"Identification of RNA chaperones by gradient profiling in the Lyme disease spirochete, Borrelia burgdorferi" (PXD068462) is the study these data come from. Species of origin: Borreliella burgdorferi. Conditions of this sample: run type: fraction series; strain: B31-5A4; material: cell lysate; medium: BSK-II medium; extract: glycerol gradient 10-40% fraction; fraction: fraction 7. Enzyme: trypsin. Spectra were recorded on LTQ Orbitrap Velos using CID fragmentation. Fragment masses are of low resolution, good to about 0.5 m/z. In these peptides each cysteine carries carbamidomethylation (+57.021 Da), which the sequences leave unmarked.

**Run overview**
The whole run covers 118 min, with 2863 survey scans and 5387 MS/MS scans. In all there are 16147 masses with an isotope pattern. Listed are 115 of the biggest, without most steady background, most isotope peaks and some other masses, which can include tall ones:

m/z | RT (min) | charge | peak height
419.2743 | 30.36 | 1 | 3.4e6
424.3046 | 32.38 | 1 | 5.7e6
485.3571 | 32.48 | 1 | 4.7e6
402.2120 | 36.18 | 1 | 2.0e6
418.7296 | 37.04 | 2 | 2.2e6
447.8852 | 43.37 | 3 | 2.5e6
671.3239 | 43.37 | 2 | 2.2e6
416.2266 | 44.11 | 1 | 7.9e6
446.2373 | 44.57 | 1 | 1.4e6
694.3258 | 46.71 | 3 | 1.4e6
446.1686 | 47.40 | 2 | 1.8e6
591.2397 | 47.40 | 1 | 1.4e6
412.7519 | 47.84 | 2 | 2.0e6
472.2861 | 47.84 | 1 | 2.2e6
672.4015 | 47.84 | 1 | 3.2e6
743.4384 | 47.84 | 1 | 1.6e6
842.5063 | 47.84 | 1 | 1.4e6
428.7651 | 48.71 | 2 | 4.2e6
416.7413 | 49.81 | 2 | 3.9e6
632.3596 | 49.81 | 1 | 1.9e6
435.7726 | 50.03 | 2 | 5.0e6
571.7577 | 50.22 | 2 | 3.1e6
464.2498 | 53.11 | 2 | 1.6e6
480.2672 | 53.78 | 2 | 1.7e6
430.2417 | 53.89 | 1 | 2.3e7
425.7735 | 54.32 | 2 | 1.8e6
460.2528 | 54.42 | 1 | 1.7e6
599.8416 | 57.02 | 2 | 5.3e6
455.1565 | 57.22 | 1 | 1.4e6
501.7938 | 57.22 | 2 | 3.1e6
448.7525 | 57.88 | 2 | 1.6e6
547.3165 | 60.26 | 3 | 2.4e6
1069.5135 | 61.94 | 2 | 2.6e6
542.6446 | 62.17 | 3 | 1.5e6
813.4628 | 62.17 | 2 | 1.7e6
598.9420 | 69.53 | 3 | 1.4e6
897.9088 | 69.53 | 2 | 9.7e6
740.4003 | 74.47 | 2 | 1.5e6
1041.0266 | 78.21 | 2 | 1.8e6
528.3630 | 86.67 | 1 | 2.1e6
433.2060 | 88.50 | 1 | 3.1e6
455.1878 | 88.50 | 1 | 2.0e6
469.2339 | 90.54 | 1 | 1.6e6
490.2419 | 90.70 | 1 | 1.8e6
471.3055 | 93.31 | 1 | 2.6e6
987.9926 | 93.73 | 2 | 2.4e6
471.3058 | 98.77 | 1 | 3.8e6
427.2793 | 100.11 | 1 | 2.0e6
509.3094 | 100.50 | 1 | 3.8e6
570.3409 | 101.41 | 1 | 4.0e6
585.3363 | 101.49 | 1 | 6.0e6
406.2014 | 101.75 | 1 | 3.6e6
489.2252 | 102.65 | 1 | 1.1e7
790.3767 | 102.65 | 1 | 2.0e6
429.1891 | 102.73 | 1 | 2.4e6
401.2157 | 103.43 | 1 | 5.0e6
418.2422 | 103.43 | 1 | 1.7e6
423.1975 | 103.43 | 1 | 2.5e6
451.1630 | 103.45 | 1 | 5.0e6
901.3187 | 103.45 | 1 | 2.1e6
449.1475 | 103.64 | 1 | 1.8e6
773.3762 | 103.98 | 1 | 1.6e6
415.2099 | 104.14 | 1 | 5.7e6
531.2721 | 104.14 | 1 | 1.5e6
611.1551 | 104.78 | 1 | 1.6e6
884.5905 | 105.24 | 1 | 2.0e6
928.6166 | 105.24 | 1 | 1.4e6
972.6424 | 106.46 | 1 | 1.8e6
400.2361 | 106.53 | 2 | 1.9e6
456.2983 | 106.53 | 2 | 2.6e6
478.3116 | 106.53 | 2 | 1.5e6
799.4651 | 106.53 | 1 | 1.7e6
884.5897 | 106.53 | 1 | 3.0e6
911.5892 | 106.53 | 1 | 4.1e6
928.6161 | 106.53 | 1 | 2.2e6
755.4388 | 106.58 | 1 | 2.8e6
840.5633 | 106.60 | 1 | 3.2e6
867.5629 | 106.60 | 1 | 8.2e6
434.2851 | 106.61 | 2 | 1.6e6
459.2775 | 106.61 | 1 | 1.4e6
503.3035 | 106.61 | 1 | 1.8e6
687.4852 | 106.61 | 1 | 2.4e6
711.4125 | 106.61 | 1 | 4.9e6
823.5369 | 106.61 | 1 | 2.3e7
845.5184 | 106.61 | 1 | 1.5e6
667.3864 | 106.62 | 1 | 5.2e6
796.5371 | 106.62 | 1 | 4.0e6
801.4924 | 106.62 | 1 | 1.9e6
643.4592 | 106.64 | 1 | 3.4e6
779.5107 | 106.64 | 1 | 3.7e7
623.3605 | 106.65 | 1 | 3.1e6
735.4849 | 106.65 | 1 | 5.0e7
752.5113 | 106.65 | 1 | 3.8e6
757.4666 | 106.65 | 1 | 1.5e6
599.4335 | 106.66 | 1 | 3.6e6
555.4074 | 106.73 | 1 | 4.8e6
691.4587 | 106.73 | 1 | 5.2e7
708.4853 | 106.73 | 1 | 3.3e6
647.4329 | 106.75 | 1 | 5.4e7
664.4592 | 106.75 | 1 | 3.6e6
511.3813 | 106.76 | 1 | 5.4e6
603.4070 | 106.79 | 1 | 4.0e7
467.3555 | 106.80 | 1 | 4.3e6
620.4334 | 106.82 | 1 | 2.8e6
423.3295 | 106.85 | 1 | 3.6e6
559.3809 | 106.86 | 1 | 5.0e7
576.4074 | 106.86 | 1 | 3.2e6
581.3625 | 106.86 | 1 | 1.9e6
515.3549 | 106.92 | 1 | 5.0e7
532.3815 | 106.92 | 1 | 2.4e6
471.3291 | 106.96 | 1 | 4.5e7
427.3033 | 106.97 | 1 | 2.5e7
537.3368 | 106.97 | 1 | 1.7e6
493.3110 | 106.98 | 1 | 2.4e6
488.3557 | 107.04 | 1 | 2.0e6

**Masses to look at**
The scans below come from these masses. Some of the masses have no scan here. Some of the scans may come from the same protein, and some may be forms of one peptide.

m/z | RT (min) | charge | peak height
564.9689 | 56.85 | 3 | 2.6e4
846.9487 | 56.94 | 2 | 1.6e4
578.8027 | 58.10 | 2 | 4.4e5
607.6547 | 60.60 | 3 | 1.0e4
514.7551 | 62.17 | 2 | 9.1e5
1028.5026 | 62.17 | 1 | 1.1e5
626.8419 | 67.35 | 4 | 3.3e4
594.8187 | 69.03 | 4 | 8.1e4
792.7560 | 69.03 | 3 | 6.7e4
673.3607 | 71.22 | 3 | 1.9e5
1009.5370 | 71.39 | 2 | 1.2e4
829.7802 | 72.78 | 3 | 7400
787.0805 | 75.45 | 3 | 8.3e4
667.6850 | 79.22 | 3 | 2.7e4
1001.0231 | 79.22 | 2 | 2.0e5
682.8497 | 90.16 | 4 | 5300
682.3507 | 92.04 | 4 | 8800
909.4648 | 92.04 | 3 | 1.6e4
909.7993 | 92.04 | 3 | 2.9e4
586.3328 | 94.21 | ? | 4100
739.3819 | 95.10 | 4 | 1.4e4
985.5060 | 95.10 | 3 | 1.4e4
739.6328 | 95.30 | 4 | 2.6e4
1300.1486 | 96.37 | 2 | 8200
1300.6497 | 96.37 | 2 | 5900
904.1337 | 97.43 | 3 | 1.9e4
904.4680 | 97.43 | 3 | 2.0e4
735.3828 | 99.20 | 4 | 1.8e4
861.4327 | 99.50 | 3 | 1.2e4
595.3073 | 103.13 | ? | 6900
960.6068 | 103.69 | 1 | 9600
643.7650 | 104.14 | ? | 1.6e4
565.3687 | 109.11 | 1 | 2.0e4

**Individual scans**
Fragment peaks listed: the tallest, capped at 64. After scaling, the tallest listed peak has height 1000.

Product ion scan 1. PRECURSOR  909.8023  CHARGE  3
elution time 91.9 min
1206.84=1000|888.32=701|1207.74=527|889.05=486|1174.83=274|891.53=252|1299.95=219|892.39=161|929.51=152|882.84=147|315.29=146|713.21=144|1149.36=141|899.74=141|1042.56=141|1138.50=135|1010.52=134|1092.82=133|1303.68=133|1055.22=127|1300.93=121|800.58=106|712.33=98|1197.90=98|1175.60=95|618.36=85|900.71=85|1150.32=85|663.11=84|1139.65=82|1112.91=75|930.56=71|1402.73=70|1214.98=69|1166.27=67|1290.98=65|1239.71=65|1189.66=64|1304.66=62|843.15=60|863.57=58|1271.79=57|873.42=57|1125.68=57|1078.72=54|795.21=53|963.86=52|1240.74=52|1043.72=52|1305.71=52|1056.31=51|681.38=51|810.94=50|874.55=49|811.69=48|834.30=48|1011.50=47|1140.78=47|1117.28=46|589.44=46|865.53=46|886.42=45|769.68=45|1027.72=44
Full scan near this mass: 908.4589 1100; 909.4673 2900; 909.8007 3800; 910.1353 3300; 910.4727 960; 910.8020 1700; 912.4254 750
Peak assignments:
315.29	y(3)+
713.21	y(7)+
800.58	y(8)+
929.51	y(9)+
1042.56	y(10)+
1189.66	y(11)+
1303.68	y(12)+
1402.73	y(13)+
795.21	y(14)++
1055.22	y(19)++
1112.91	y(20)++
1299.95	y(24)++
618.36	b(6)+
863.57	b(9)+
1010.52	b(10)+
1138.50	b(11)+
663.11	b(12)++
712.33	b(13)++
769.68	b(14)++
843.15	b(15)++
899.74	b(16)++
1092.82	b(20)++
1149.36	b(21)++
1206.84	b(22)++
1197.90	b(22)-H2O++
930.56	y(9)+ iso1
1011.50	b(10)+ iso1
1043.72	y(10)+ iso1
1139.65	b(11)+ iso1
1304.66	y(12)+ iso1
Call: KGLGFDASSFKWVNM(+15.99)IESGIIDPAK with an M+1 precursor (good, 95%)

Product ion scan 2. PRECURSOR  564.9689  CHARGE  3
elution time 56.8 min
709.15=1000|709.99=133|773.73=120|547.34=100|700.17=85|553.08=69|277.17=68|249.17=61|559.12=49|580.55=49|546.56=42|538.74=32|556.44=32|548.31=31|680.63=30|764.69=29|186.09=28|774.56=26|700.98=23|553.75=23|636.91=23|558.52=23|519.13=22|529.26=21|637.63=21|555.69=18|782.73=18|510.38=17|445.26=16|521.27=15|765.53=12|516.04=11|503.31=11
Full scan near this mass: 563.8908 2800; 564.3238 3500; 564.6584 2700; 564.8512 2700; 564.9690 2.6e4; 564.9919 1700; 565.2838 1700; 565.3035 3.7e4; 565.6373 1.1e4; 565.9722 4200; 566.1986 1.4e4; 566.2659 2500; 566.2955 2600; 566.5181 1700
Peak assignments:
580.55	y(9)++
636.91	y(10)++
680.63	y(11)++
709.15	y(12)++
277.17	b(2)+
529.26	b(9)-H2O++
249.17	a(2)+
700.17	y(12)-H2O++ or b(12)-H2O++
773.73	y(13)++ or b(13)++
559.12	parent-H2O+++
Call: FEGSIYIHQIKTEK (firm, 99%)

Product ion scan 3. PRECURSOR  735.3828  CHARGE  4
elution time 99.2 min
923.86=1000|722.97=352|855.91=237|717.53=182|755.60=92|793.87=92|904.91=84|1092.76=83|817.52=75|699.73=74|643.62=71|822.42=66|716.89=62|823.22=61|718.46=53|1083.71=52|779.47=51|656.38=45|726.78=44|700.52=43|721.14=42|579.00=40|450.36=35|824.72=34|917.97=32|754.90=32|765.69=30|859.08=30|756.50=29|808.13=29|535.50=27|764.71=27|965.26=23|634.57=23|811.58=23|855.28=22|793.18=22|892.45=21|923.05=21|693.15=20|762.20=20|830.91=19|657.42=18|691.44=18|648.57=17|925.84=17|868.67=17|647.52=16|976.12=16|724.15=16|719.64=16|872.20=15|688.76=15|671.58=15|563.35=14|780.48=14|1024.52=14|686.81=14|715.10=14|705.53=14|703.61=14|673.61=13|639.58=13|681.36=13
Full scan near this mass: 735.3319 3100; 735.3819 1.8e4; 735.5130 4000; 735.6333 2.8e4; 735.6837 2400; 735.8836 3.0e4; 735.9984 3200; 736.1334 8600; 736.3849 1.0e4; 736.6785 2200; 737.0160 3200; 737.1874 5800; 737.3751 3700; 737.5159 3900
Peak assignments:
765.69	y(14)++
822.42	y(15)++
965.26	y(17)++
793.87	y(21)+++
904.91	y(24)+++
923.86	y(25)+++
855.91	y(23)+++ or b(24)+++
Call: GLGFDASSFKWVNMIESGIIDPAKVTR (firm, 99%)

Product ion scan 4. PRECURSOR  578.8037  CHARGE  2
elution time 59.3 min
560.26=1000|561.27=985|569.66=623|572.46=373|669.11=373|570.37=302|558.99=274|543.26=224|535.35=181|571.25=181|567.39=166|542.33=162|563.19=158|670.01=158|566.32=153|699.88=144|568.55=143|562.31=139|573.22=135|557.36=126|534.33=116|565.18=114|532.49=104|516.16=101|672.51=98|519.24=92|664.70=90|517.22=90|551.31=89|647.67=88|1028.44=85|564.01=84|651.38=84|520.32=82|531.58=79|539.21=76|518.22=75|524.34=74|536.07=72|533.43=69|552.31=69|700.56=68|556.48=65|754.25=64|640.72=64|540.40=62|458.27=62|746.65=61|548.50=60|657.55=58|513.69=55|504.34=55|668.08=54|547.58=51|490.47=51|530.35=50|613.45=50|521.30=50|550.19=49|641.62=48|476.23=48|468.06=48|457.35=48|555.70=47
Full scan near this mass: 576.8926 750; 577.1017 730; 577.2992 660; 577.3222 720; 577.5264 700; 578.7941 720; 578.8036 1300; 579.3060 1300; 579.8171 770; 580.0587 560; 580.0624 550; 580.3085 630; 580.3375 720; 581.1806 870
Peak assignments: none made
Call: unidentified

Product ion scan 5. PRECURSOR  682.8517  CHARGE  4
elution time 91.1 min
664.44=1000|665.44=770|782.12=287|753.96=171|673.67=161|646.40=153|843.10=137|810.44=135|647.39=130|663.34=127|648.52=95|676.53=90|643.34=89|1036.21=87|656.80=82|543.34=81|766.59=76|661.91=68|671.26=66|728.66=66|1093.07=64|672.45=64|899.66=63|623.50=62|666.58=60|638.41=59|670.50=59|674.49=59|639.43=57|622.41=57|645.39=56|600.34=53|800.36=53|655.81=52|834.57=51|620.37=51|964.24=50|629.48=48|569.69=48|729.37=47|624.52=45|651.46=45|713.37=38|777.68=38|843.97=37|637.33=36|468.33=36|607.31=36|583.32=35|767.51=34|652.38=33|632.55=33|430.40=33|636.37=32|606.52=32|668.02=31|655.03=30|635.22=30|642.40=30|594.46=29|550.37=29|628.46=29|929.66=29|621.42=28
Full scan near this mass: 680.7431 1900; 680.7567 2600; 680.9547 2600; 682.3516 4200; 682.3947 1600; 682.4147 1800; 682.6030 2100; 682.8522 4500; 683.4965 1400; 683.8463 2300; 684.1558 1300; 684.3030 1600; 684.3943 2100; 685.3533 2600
Peak assignments:
543.34	y(5)+
713.37	y(7)+
800.36	y(8)+
810.44	y(22)+++
663.34	b(12)++
843.10	b(15)++
1036.21	b(19)++
638.41	y(6)-H2O+
643.34	y(12)-H2O++ or b(17)+++
Call: KGLGFDASSFKWVNM(+15.99)IESGIIDPAK with an M+2 precursor (good, 85%); else KGLGFDASSFKWVN(+0.98)M(+15.99)IESGIIDPAK with an M+1 precursor (speculative, 10%)
Deamidation and a 13C precursor both add about 1 Da.

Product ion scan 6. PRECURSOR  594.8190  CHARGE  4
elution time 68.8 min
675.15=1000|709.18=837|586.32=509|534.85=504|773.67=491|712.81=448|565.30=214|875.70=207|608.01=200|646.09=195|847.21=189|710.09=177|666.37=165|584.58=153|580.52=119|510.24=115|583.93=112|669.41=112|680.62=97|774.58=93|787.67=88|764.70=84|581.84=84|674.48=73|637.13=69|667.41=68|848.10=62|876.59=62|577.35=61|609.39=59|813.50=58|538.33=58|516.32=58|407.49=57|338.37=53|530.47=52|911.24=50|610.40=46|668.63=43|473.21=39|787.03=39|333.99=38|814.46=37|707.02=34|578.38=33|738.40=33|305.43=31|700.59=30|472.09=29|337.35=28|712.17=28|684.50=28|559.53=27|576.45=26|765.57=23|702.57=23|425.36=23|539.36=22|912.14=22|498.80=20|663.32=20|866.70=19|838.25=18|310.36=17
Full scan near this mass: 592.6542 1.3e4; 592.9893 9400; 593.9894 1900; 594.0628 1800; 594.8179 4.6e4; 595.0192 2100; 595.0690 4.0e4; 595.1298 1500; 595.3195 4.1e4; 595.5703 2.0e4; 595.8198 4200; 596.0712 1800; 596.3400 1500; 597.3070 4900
Relative to scan 2, this peptide measures about 683.36 Da heavier. Shared peaks include that scan's y(9)++, y(11)++ and y(12)++.
Peak assignments:
580.52	y(9)++
680.62	y(11)++
709.18	y(12)++
773.67	y(13)++
847.21	y(14)++
565.30	y(14)+++
875.70	y(15)++
608.01	y(16)+++
675.15	y(18)+++
712.81	y(19)+++
684.50	b(7)+
538.33	b(5)-H2O+
666.37	b(7)-H2O+
Call: QIISNAGFEGSIYIHQIKTEK (firm, 99%)

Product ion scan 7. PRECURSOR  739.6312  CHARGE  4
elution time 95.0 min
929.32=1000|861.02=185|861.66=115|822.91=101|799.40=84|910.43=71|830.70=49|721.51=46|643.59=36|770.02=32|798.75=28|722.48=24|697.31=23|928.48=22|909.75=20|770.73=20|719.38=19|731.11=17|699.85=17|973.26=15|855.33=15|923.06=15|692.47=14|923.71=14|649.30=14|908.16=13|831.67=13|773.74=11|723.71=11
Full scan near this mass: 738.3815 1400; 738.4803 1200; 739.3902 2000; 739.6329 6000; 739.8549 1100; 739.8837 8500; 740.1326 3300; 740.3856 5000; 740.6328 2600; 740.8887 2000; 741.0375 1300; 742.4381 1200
Peak assignments:
830.70	y(15)++
822.91	y(22)+++
861.02	y(23)+++ or b(24)+++
Call: GLGFDASSFKWVNM(+15.99)IESGIIDPAKVTR with an M+1 precursor (tentative, 50%); else GLGFDASSFKWVN(+0.98)M(+15.99)IESGIIDPAKVTR (speculative, 10%); else anything else (tentative, 40%)
Deamidation and a 13C precursor both add about 1 Da.

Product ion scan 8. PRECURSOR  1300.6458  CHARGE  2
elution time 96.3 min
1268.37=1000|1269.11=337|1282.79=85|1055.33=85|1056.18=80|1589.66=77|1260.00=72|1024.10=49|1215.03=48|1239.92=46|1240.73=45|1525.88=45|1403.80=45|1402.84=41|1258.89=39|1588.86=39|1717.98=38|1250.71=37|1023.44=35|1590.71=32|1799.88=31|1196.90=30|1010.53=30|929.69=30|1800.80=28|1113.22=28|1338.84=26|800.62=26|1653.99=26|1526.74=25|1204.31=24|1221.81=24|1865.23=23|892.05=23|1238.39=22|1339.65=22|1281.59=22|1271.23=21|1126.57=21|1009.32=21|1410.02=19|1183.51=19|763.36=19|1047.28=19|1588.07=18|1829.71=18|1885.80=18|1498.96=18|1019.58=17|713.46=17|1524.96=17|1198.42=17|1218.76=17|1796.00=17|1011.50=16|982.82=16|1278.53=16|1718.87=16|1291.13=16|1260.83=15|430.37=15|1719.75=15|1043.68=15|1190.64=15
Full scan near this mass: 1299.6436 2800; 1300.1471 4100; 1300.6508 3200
Peak assignments:
430.37	y(4)+
713.46	y(7)+
800.62	y(8)+
929.69	y(9)+
1403.80	y(13)+
1717.98	y(15)+
1055.33	y(19)++
1113.22	y(20)++
1010.53	b(10)+
1799.88	b(16)+
1653.99	b(15)-NH3+
1011.50	b(10)+ iso1
1718.87	y(15)+ iso1
1800.80	b(16)+ iso1
Call: GLGFDASSFKWVN(+0.98)M(+15.99)IESGIIDPAK with an M+1 precursor (good, 85%); else GLGFDASSFKWVNM(+15.99)IESGIIDPAK with an M+2 precursor (speculative, 5%)
Deamidation and a 13C precursor both add about 1 Da.

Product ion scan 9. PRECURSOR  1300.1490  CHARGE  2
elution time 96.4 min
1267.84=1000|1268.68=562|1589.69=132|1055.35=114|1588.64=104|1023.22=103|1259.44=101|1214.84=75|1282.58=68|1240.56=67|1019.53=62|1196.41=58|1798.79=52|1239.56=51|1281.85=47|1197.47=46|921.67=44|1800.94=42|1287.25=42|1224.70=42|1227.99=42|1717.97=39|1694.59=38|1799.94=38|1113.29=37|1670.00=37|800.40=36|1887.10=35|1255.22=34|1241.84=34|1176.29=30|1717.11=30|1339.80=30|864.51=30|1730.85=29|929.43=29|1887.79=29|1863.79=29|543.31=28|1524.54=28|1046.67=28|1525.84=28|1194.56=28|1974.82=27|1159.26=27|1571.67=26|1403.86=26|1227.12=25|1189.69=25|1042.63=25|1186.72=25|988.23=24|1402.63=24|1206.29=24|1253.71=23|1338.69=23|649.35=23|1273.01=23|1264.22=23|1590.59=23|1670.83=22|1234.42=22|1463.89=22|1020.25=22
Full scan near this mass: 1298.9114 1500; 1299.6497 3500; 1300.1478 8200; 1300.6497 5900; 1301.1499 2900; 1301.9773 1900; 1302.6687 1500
Peak assignments:
800.40	y(8)+
929.43	y(9)+
1042.63	y(10)+
1189.69	y(11)+
1403.86	y(13)+
1589.69	y(14)+
1717.97	y(15)+
1055.35	y(19)++
1113.29	y(20)++
1186.72	y(21)++
1196.41	b(11)+
1571.67	y(14)-H2O+
864.51	b(9)-H2O+
1197.47	b(11)+ iso1
1590.59	y(14)+ iso1
Call: GLGFDASSFKWVN(+0.98)M(+15.99)IESGIIDPAK (fair, 75%); else GLGFDASSFKWVNM(+15.99)IESGIIDPAK with an M+1 precursor (speculative, 10%)
Deamidation and a 13C precursor both add about 1 Da.

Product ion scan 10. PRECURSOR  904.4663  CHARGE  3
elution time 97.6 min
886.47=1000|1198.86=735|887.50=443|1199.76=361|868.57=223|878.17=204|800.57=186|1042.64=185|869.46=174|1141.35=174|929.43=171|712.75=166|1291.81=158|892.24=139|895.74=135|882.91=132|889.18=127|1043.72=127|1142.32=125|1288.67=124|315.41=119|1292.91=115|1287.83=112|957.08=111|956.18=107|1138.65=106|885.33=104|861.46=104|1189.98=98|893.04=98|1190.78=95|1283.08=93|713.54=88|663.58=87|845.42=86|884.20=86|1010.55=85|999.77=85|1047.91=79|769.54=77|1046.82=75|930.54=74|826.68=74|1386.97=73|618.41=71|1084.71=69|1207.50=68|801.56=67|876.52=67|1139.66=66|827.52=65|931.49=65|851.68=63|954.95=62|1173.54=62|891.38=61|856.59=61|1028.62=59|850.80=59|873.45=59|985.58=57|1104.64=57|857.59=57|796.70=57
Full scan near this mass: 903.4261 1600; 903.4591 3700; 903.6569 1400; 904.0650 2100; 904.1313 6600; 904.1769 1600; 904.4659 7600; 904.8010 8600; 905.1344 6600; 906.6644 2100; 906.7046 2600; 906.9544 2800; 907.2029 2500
Peak assignments:
315.41	y(3)+
800.57	y(8)+
929.43	y(9)+
1042.64	y(10)+
1173.54	y(11)+
1287.83	y(12)+
1386.97	y(13)+
1104.64	y(20)++
1291.81	y(24)++
618.41	b(6)+
1010.55	b(10)+
1138.65	b(11)+
712.75	b(13)++
769.54	b(14)++
956.18	b(17)++
999.77	b(18)++
1084.71	b(20)++
1141.35	b(21)++
1198.86	b(22)++
845.42	b(9)-H2O+
1189.98	b(22)-H2O++
1283.08	b(24)++ or y(24)-H2O++
801.56	y(8)+ iso1
930.54	y(9)+ iso1
1043.72	y(10)+ iso1
1139.66	b(11)+ iso1
Call: KGLGFDASSFKWVNMIESGIIDPAK with an M+1 precursor (fair, 70%); else KGLGFDASSFKWVN(+0.98)MIESGIIDPAK (speculative, 15%)
Deamidation and a 13C precursor both add about 1 Da.

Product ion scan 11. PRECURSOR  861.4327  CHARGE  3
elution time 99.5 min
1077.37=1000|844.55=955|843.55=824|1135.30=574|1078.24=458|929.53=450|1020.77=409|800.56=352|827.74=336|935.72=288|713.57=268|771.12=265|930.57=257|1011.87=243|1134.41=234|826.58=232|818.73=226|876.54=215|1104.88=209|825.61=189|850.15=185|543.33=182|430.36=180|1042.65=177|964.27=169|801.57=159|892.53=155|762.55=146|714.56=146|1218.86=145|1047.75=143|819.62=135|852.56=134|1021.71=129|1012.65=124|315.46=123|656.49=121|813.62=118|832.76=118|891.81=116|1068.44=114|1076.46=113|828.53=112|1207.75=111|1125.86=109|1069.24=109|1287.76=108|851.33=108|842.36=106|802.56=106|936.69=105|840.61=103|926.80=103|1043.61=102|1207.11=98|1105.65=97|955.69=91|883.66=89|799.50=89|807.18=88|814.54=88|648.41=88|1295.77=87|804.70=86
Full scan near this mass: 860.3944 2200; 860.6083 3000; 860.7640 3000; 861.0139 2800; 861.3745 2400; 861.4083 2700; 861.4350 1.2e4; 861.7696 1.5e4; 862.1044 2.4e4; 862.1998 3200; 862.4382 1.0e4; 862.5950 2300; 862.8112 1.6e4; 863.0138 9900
Peak assignments:
430.36	y(4)+
656.49	y(6)+
713.57	y(7)+
800.56	y(8)+
929.53	y(9)+
1042.65	y(10)+
1287.76	y(12)+
1104.88	y(20)++
1295.77	b(12)+
771.12	b(14)++
827.74	b(15)++
935.72	b(17)++
964.27	b(18)++
1020.77	b(19)++
1077.37	b(20)++
1218.86	b(23)++
543.33	y(5)+ or b(6)-H2O+
648.41	b(7)+ or b(12)++
1011.87	y(18)++ or b(19)-H2O++
714.56	y(7)+ iso1
801.57	y(8)+ iso1
930.57	y(9)+ iso1
1043.61	y(10)+ iso1
Call: GLGFDASSFKWVNMIESGIIDPAK (firm, 99%)

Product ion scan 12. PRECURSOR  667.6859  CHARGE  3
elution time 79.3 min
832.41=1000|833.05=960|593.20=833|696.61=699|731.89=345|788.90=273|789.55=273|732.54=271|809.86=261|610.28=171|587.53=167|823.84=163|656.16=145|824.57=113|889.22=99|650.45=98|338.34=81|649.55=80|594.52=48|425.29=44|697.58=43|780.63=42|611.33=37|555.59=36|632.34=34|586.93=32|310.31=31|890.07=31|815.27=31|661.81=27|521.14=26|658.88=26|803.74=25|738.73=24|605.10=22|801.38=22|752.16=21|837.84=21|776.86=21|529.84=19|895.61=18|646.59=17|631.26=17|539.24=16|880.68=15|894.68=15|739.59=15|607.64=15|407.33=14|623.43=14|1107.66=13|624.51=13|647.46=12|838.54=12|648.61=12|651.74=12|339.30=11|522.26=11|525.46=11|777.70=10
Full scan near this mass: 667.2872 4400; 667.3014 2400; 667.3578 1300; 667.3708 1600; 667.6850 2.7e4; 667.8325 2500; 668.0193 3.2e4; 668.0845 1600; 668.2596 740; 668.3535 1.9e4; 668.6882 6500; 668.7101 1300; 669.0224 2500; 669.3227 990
Peak assignments:
801.38	y(6)+
594.52	y(10)++
696.61	y(12)++
731.89	y(13)++
788.90	y(14)++
832.41	y(15)++
555.59	y(15)+++
889.22	y(16)++
593.20	y(16)+++
338.34	b(3)+
425.29	b(4)+
610.28	b(6)+
658.88	y(11)-H2O++
649.55	b(7)-H2O+
650.45	b(7)-NH3+
310.31	a(3)+
823.84	y(15)-H2O++ or y(15)-NH3++
661.81	parent-H2O+++
611.33	b(6)+ iso1
Call: (-17.03)-QIISNAGFEGSIYIHQIK (firm, 99%)

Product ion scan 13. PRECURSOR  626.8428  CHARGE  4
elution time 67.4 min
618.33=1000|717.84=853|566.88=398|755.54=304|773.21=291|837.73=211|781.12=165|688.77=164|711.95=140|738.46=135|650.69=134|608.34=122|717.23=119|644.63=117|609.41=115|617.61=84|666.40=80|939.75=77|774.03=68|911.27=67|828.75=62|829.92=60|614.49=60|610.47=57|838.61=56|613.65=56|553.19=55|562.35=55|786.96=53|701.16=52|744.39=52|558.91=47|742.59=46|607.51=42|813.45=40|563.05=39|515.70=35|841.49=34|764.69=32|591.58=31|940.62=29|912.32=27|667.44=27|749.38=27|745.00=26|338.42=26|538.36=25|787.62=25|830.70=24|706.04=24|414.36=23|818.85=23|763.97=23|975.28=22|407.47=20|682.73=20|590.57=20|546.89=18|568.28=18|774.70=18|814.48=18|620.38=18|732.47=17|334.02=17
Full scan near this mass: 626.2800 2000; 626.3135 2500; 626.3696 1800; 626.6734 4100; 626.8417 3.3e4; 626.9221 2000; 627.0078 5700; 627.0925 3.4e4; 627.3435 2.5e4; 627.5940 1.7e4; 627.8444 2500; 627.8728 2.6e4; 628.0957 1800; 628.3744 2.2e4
Relative to scan 6, this peptide measures about 128.10 Da heavier. Shifted by that mass, divided by the ion's charge: that scan's y(12)++ to 773.21 (y(13)++ here), y(13)++ to 837.73 (y(14)++ here), y(15)++ to 939.75 (y(16)++ here), y(16)+++ to 650.69 (y(17)+++ here), y(18)+++ to 717.84 (y(19)+++ here).
Peak assignments:
773.21	y(13)++
837.73	y(14)++
939.75	y(16)++
650.69	y(17)+++
688.77	y(18)+++
717.84	y(19)+++
755.54	y(20)+++
666.40	b(7)-H2O+
813.45	b(8)-H2O+
644.63	y(10)++ or y(17)-H2O+++
814.48	b(8)-H2O+ iso1
Call: QIISNAGFEGSIYIHQIKTEKK (firm, 99%)

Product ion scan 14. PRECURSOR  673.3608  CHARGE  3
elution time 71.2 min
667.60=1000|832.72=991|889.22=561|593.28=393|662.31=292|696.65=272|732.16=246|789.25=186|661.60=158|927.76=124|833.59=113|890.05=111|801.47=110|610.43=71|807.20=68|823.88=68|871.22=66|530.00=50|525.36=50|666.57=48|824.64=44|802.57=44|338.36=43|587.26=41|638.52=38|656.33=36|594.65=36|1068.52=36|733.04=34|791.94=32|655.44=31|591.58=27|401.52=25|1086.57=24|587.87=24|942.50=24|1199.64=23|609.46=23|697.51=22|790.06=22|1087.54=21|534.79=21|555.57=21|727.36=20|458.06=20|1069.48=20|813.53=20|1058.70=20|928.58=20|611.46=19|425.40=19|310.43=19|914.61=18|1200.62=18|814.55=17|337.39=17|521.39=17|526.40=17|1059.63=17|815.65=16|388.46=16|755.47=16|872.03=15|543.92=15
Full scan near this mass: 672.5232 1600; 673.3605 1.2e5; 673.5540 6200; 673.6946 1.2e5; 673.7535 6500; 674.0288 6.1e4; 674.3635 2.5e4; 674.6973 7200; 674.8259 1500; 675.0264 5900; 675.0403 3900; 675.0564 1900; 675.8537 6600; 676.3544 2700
Compared with scan 12, this peptide measures about 17.02 Da heavier. The peaks in common include that scan's y(6)+, y(10)++, y(12)++, y(13)++, y(14)++, y(15)++, y(16)++ and y(16)+++.
Peak assignments:
525.36	y(4)+
638.52	y(5)+
801.47	y(6)+
1058.70	y(9)+
530.00	y(9)++
594.65	y(10)++
696.65	y(12)++
732.16	y(13)++
789.25	y(14)++
832.72	y(15)++
889.22	y(16)++
593.28	y(16)+++
610.43	b(6)-NH3+
813.53	b(8)-H2O+
942.50	b(9)-H2O+
1086.57	b(11)-H2O+
1199.64	b(12)-H2O+
927.76	b(17)-H2O++
667.60	parent-H2O+++
526.40	y(4)+ iso1
611.46	b(6)-NH3+ iso1
802.57	y(6)+ iso1
1059.63	y(9)+ iso1
1087.54	b(11)-H2O+ iso1
1200.62	b(12)-H2O+ iso1
Call: QIISNAGFEGSIYIHQIK (firm, 99%)

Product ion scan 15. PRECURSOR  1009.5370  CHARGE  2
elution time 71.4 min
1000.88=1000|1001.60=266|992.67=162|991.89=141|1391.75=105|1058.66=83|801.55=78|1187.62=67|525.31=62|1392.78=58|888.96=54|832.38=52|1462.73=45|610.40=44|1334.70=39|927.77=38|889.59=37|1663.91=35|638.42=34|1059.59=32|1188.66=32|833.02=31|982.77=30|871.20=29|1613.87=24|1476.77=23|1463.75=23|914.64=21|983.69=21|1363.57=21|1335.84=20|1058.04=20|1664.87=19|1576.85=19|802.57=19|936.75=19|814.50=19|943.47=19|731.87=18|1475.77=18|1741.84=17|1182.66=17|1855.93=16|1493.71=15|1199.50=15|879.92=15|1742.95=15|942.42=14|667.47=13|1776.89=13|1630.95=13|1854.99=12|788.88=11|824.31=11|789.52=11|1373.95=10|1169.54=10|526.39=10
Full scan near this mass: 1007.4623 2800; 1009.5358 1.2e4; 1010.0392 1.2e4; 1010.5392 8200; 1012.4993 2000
The same neutral mass as scan 14, at another charge and at about the same time. Shared peaks include scan 14's y(4)+, y(5)+, y(6)+, y(9)+, y(15)++ and y(16)++.
Peak assignments:
525.31	y(4)+
638.42	y(5)+
801.55	y(6)+
914.64	y(7)+
1001.60	y(8)+
1058.66	y(9)+
1187.62	y(10)+
1334.70	y(11)+
1391.75	y(12)+
1462.73	y(13)+
1663.91	y(15)+
832.38	y(15)++
888.96	y(16)++
610.40	b(6)-NH3+
1363.57	b(13)-NH3+
1475.77	b(14)-H2O+
1476.77	b(14)-NH3+
1613.87	b(15)-NH3+
1000.88	parent-H2O++
526.39	y(4)+ iso1
802.57	y(6)+ iso1
1059.59	y(9)+ iso1
1188.66	y(10)+ iso1
1335.84	y(11)+ iso1
1392.78	y(12)+ iso1
1463.75	y(13)+ iso1
1664.87	y(15)+ iso1
Call: QIISNAGFEGSIYIHQIK (firm, 99%)

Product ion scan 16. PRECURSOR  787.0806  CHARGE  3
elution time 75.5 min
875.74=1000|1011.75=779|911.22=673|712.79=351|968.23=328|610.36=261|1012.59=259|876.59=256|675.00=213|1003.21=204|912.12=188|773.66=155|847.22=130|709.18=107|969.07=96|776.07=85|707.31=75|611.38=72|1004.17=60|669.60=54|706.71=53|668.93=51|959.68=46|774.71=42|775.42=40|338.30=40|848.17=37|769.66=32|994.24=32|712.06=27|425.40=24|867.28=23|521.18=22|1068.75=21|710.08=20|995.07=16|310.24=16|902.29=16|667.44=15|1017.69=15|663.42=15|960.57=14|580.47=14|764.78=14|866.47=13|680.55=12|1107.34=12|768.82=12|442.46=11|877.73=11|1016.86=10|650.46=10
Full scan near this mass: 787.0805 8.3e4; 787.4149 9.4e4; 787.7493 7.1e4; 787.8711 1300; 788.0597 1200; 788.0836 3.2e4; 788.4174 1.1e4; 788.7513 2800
Relative to scan 6, the neutral mass is about 17.03 Da lighter. Recurring here: that scan's y(12)++, y(13)++, y(14)++, y(15)++, y(18)+++ and y(19)+++.
Peak assignments:
709.18	y(12)++
773.66	y(13)++
847.22	y(14)++
875.74	y(15)++
911.22	y(16)++
968.23	y(17)++
1011.75	y(18)++
675.00	y(18)+++
712.79	y(19)+++
338.30	b(3)+
425.40	b(4)+
610.36	b(6)+
521.18	b(5)-H2O+
611.38	b(6)+ iso1
Call: (-17.03)-QIISNAGFEGSIYIHQIKTEK (firm, 99%)

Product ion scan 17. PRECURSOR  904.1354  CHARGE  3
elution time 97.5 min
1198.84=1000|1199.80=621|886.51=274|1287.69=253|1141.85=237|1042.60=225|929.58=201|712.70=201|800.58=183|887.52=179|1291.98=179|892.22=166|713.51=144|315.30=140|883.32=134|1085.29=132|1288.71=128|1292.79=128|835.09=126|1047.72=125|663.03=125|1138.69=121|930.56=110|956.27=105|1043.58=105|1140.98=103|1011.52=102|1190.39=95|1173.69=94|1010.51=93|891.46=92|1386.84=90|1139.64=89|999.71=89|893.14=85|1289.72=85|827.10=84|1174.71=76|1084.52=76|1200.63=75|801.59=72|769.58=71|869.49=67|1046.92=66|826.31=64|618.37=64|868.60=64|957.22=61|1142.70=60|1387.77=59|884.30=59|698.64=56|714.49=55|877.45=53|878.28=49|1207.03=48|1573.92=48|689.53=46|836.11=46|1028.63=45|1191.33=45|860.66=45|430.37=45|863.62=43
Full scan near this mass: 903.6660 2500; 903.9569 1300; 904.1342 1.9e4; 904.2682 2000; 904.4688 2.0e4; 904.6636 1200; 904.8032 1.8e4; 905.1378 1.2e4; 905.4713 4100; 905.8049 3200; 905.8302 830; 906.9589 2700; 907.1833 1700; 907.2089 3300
Compared with scan 11, this peptide measures about 128.11 Da heavier. Shared peaks include scan 11's y(4)+, y(7)+, y(8)+, y(9)+, y(10)+ and y(12)+. Moved by the same mass, divided by the ion's charge: scan 11's b(14)++ to 835.09 (b(15)++ here), b(15)++ to 891.46 (b(16)++ here), b(17)++ to 999.71 (b(18)++ here), b(19)++ to 1084.52 (b(20)++ here), b(20)++ to 1140.98 (b(21)++ here).
Peak assignments:
315.30	y(3)+
430.37	y(4)+
713.51	y(7)+
800.58	y(8)+
929.58	y(9)+
1042.60	y(10)+
1173.69	y(11)+
1287.69	y(12)+
1386.84	y(13)+
1011.52	y(18)++
698.64	y(19)+++
1291.98	y(24)++
618.37	b(6)+
689.53	b(7)+
863.62	b(9)+
1010.51	b(10)+
1138.69	b(11)+
663.03	b(12)++
712.70	b(13)++
769.58	b(14)++
835.09	b(15)++
891.46	b(16)++
956.27	b(17)++
999.71	b(18)++
1084.52	b(20)++
1140.98	b(21)++
1198.84	b(22)++
714.49	y(7)+ iso1
801.59	y(8)+ iso1
930.56	y(9)+ iso1
1043.58	y(10)+ iso1
1139.64	b(11)+ iso1
1174.71	y(11)+ iso1
1288.71	y(12)+ iso1
1387.77	y(13)+ iso1
Call: KGLGFDASSFKWVNMIESGIIDPAK (firm, 99%)

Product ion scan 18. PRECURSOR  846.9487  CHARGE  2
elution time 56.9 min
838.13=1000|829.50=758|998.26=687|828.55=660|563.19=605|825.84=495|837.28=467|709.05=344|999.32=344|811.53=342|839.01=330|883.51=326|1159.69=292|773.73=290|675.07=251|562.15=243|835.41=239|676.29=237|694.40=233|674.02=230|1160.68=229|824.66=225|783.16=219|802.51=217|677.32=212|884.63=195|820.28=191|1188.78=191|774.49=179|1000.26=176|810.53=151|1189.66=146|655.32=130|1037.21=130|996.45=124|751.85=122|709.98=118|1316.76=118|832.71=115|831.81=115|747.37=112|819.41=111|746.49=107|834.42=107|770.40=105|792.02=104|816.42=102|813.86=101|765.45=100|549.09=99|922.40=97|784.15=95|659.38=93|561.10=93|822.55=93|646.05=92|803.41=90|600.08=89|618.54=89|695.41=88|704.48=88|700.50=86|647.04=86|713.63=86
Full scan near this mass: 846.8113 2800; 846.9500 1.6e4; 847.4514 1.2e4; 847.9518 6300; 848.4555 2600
Peak assignments:
618.54	y(5)+
746.49	y(6)+
883.51	y(7)+
996.45	y(8)+
1159.69	y(9)+
709.05	y(12)++
810.53	b(7)+
1188.78	b(10)+
1316.76	b(11)+
838.13	parent-H2O++
884.63	y(7)+ iso1
1160.68	y(9)+ iso1
1189.66	b(10)+ iso1
Call: FEGSIYIHQIKTEK (firm, 99%)

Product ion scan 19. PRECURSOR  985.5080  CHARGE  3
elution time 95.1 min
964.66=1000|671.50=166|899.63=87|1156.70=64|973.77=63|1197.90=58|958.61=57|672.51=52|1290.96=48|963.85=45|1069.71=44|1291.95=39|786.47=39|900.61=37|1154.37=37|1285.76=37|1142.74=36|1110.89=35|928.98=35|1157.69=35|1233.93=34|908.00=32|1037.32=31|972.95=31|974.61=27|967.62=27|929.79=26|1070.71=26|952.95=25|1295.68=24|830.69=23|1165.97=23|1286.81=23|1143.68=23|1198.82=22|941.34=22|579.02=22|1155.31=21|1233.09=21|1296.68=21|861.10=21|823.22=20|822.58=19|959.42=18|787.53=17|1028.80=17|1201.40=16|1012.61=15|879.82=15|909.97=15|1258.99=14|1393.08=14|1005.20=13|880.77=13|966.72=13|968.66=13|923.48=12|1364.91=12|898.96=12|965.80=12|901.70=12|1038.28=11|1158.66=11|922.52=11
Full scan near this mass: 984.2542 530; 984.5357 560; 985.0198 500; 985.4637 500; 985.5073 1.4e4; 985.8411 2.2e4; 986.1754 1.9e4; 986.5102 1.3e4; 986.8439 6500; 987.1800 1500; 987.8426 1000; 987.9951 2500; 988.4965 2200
Peak assignments:
671.50	y(6)+
786.47	y(7)+
899.63	y(8)+
1069.71	y(10)+
1156.70	y(11)+
1285.76	y(12)+
830.69	y(15)++
1037.32	y(18)++
1110.89	y(19)++
1154.37	y(20)++
1197.90	y(21)++
1295.68	b(12)+
1142.74	b(21)++
672.51	y(6)+ iso1
787.53	y(7)+ iso1
900.61	y(8)+ iso1
1070.71	y(10)+ iso1
1157.69	y(11)+ iso1
1286.81	y(12)+ iso1
1296.68	b(12)+ iso1
Call: GLGFDASSFKWVNM(+15.99)IESGIIDPAKVTR (firm, 98%)

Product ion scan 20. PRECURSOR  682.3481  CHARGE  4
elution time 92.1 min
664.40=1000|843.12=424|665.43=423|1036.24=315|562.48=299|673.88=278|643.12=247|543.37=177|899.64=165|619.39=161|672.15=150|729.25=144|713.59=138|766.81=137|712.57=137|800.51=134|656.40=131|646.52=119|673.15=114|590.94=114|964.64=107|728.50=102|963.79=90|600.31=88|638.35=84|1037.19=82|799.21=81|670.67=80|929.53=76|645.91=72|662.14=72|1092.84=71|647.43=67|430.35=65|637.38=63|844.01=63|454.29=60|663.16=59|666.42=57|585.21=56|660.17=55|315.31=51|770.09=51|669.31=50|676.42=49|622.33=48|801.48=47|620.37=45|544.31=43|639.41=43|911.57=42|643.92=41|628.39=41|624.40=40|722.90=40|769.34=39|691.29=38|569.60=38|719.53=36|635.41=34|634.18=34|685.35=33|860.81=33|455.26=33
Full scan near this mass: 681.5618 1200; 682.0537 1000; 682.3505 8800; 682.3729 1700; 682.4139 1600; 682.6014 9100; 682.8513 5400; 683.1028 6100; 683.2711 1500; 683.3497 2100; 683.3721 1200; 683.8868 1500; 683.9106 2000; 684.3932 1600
Relative to scan 17, this peptide measures about 15.98 Da heavier. Shared peaks include scan 17's b(13)++, y(3)+, y(4)+, y(7)+, y(8)+ and y(9)+. Shifted by that mass, divided by the ion's charge: that scan's b(15)++ to 843.12, b(16)++ to 899.64.
Peak assignments:
315.31	y(3)+
430.35	y(4)+
543.37	y(5)+
656.40	y(6)+
713.59	y(7)+
800.51	y(8)+
929.53	y(9)+
712.57	b(13)++
843.12	b(15)++
562.48	b(15)+++
899.64	b(16)++
1036.24	b(19)++
766.81	b(21)+++
638.35	y(6)-H2O+
911.57	y(9)-H2O+
600.31	b(6)-H2O+ or b(16)+++
544.31	y(5)+ iso1
801.48	y(8)+ iso1
Call: KGLGFDASSFKWVNM(+15.99)IESGIIDPAK (good, 90%)

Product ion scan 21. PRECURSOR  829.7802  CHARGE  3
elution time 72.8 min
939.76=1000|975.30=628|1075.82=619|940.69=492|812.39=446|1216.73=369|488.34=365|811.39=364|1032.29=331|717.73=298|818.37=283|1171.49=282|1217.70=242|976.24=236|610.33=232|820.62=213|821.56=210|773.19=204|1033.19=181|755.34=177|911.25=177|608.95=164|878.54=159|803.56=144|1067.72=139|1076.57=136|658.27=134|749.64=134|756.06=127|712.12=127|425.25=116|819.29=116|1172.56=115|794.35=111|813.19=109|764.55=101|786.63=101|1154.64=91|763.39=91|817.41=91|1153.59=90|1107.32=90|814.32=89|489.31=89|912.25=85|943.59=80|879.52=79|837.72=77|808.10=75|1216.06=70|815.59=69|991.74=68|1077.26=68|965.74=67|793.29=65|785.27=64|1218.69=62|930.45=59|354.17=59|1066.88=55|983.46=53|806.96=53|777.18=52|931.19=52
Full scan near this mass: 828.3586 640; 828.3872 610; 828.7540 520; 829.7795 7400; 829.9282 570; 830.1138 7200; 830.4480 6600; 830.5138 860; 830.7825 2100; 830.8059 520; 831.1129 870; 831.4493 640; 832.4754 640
Compared with scan 13, this peptide measures about 17.02 Da lighter. The peaks in common include scan 13's y(13)++, y(14)++, y(16)++, y(19)+++ and y(20)+++.
Peak assignments:
773.19	y(13)++
837.72	y(14)++
911.25	y(15)++
939.76	y(16)++
975.30	y(17)++
1032.29	y(18)++
1075.82	y(19)++
717.73	y(19)+++
755.34	y(20)+++
425.25	b(4)+
610.33	b(6)+
943.59	b(9)+
1107.32	b(20)++
1171.49	b(21)++
Call: (-17.03)-QIISNAGFEGSIYIHQIKTEKK (firm, 99%)

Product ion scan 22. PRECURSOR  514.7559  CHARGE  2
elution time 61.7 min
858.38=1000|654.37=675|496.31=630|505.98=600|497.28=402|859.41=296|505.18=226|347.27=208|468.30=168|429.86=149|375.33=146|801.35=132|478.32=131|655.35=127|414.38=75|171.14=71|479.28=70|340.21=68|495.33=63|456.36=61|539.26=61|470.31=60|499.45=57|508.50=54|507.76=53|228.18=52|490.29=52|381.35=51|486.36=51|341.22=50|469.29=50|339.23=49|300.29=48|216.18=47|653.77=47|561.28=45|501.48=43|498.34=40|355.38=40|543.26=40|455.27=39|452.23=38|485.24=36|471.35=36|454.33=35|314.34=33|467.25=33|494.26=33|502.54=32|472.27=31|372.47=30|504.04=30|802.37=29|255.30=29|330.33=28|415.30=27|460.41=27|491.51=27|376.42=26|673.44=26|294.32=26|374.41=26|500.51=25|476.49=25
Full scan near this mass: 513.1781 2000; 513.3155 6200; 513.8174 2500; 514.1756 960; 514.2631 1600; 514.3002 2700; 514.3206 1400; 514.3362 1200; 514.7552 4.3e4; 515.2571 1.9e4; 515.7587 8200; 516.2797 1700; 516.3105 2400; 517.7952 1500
Peak assignments:
294.32	y(2)+
381.35	y(3)+
468.30	y(4)+
539.26	y(5)+
654.37	y(6)+
801.35	y(7)+
858.38	y(8)+
429.86	y(8)++
171.14	b(2)+
228.18	b(3)+
375.33	b(4)+
490.29	b(5)+
561.28	b(6)+
543.26	b(6)-H2O+
347.27	a(4)+
505.98	parent-H2O++
376.42	b(4)+ iso1
469.29	y(4)+ iso1
655.35	y(6)+ iso1
802.37	y(7)+ iso1
859.41	y(8)+ iso1
Call: GLGFDASSFK (firm, 99%)

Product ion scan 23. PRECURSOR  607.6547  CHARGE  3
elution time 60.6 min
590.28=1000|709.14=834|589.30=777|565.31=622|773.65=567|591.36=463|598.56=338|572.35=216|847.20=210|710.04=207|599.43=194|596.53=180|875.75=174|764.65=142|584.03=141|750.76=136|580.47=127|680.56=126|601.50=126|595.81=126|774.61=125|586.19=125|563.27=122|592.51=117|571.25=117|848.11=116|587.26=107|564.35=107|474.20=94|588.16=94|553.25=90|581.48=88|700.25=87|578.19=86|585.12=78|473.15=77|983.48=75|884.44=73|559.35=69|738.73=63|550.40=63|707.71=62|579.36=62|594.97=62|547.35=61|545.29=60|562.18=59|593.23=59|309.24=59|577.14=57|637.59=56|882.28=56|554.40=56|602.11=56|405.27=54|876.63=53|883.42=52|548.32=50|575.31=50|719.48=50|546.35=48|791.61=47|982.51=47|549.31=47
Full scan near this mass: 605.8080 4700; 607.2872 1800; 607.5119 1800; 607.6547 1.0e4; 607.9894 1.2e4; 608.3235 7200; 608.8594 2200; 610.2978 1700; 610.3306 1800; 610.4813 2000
Against scan 2, this peptide measures about 128.06 Da heavier. Recurring here: that scan's y(9)++, y(11)++ and y(12)++. Moved by the same mass: that scan's b(2)+ to 405.27 (b(4)+ here).
Peak assignments:
580.47	y(9)++
680.56	y(11)++
709.14	y(12)++
847.20	y(14)++
565.31	y(14)+++
875.75	y(15)++
405.27	b(4)+
764.65	b(14)-H2O++ or y(13)-H2O++
773.65	y(13)++ or b(14)++
Call: AGFEGSIYIHQIKTEK (firm, 99%)

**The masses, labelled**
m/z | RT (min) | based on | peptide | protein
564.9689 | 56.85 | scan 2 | FEGSIYIHQIKTEK | groEL
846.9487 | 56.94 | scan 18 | FEGSIYIHQIKTEK | groEL
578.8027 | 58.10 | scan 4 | unknown | -
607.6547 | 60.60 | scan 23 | AGFEGSIYIHQIKTEK | groEL
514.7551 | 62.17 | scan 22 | GLGFDASSFK | groEL
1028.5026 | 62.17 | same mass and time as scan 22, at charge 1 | GLGFDASSFK | groEL
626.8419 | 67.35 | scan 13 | QIISNAGFEGSIYIHQIKTEKK | groEL
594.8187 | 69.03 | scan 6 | QIISNAGFEGSIYIHQIKTEK | groEL
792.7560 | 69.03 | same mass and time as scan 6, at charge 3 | QIISNAGFEGSIYIHQIKTEK | groEL
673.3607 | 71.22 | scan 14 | QIISNAGFEGSIYIHQIK | groEL
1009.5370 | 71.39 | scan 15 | QIISNAGFEGSIYIHQIK | groEL
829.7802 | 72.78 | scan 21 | (-17.03)-QIISNAGFEGSIYIHQIKTEKK | groEL
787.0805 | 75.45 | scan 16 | (-17.03)-QIISNAGFEGSIYIHQIKTEK | groEL
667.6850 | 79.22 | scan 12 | (-17.03)-QIISNAGFEGSIYIHQIK | groEL
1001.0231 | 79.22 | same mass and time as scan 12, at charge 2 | (-17.03)-QIISNAGFEGSIYIHQIK | groEL
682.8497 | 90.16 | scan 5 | KGLGFDASSFKWVNM(+15.99)IESGIIDPAK with an M+2 precursor | groEL
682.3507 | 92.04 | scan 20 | KGLGFDASSFKWVNM(+15.99)IESGIIDPAK | groEL
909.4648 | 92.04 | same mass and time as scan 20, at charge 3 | KGLGFDASSFKWVNM(+15.99)IESGIIDPAK | groEL
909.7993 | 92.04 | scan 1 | KGLGFDASSFKWVNM(+15.99)IESGIIDPAK with an M+1 precursor | groEL
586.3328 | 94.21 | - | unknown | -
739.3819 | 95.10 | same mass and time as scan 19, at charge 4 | GLGFDASSFKWVNM(+15.99)IESGIIDPAKVTR | groEL
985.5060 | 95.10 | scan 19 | GLGFDASSFKWVNM(+15.99)IESGIIDPAKVTR | groEL
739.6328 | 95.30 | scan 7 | GLGFDASSFKWVNM(+15.99)IESGIIDPAKVTR with an M+1 precursor (uncertain) | groEL, if the peptide is right
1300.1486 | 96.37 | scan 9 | GLGFDASSFKWVN(+0.98)M(+15.99)IESGIIDPAK (uncertain) | groEL
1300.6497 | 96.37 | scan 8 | GLGFDASSFKWVN(+0.98)M(+15.99)IESGIIDPAK with an M+1 precursor | groEL
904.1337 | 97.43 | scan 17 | KGLGFDASSFKWVNMIESGIIDPAK | groEL
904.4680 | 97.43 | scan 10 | KGLGFDASSFKWVNMIESGIIDPAK with an M+1 precursor (uncertain) | groEL
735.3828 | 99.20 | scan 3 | GLGFDASSFKWVNMIESGIIDPAKVTR | groEL
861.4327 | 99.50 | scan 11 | GLGFDASSFKWVNMIESGIIDPAK | groEL
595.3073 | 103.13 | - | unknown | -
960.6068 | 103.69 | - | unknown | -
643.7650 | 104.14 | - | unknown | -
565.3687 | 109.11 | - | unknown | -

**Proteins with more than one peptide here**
- Scans 1, 2, 3, 5, 6, 8, 9, 10, 11, 12, 13, 14, 15, 16, 17, 18, 19, 20, 21, 22 and 23: 9 peptides of Chaperonin GroEL (groEL, P0C923). These scans cover residues 453-501 of its 545 residues. Scan 7 may belong here too.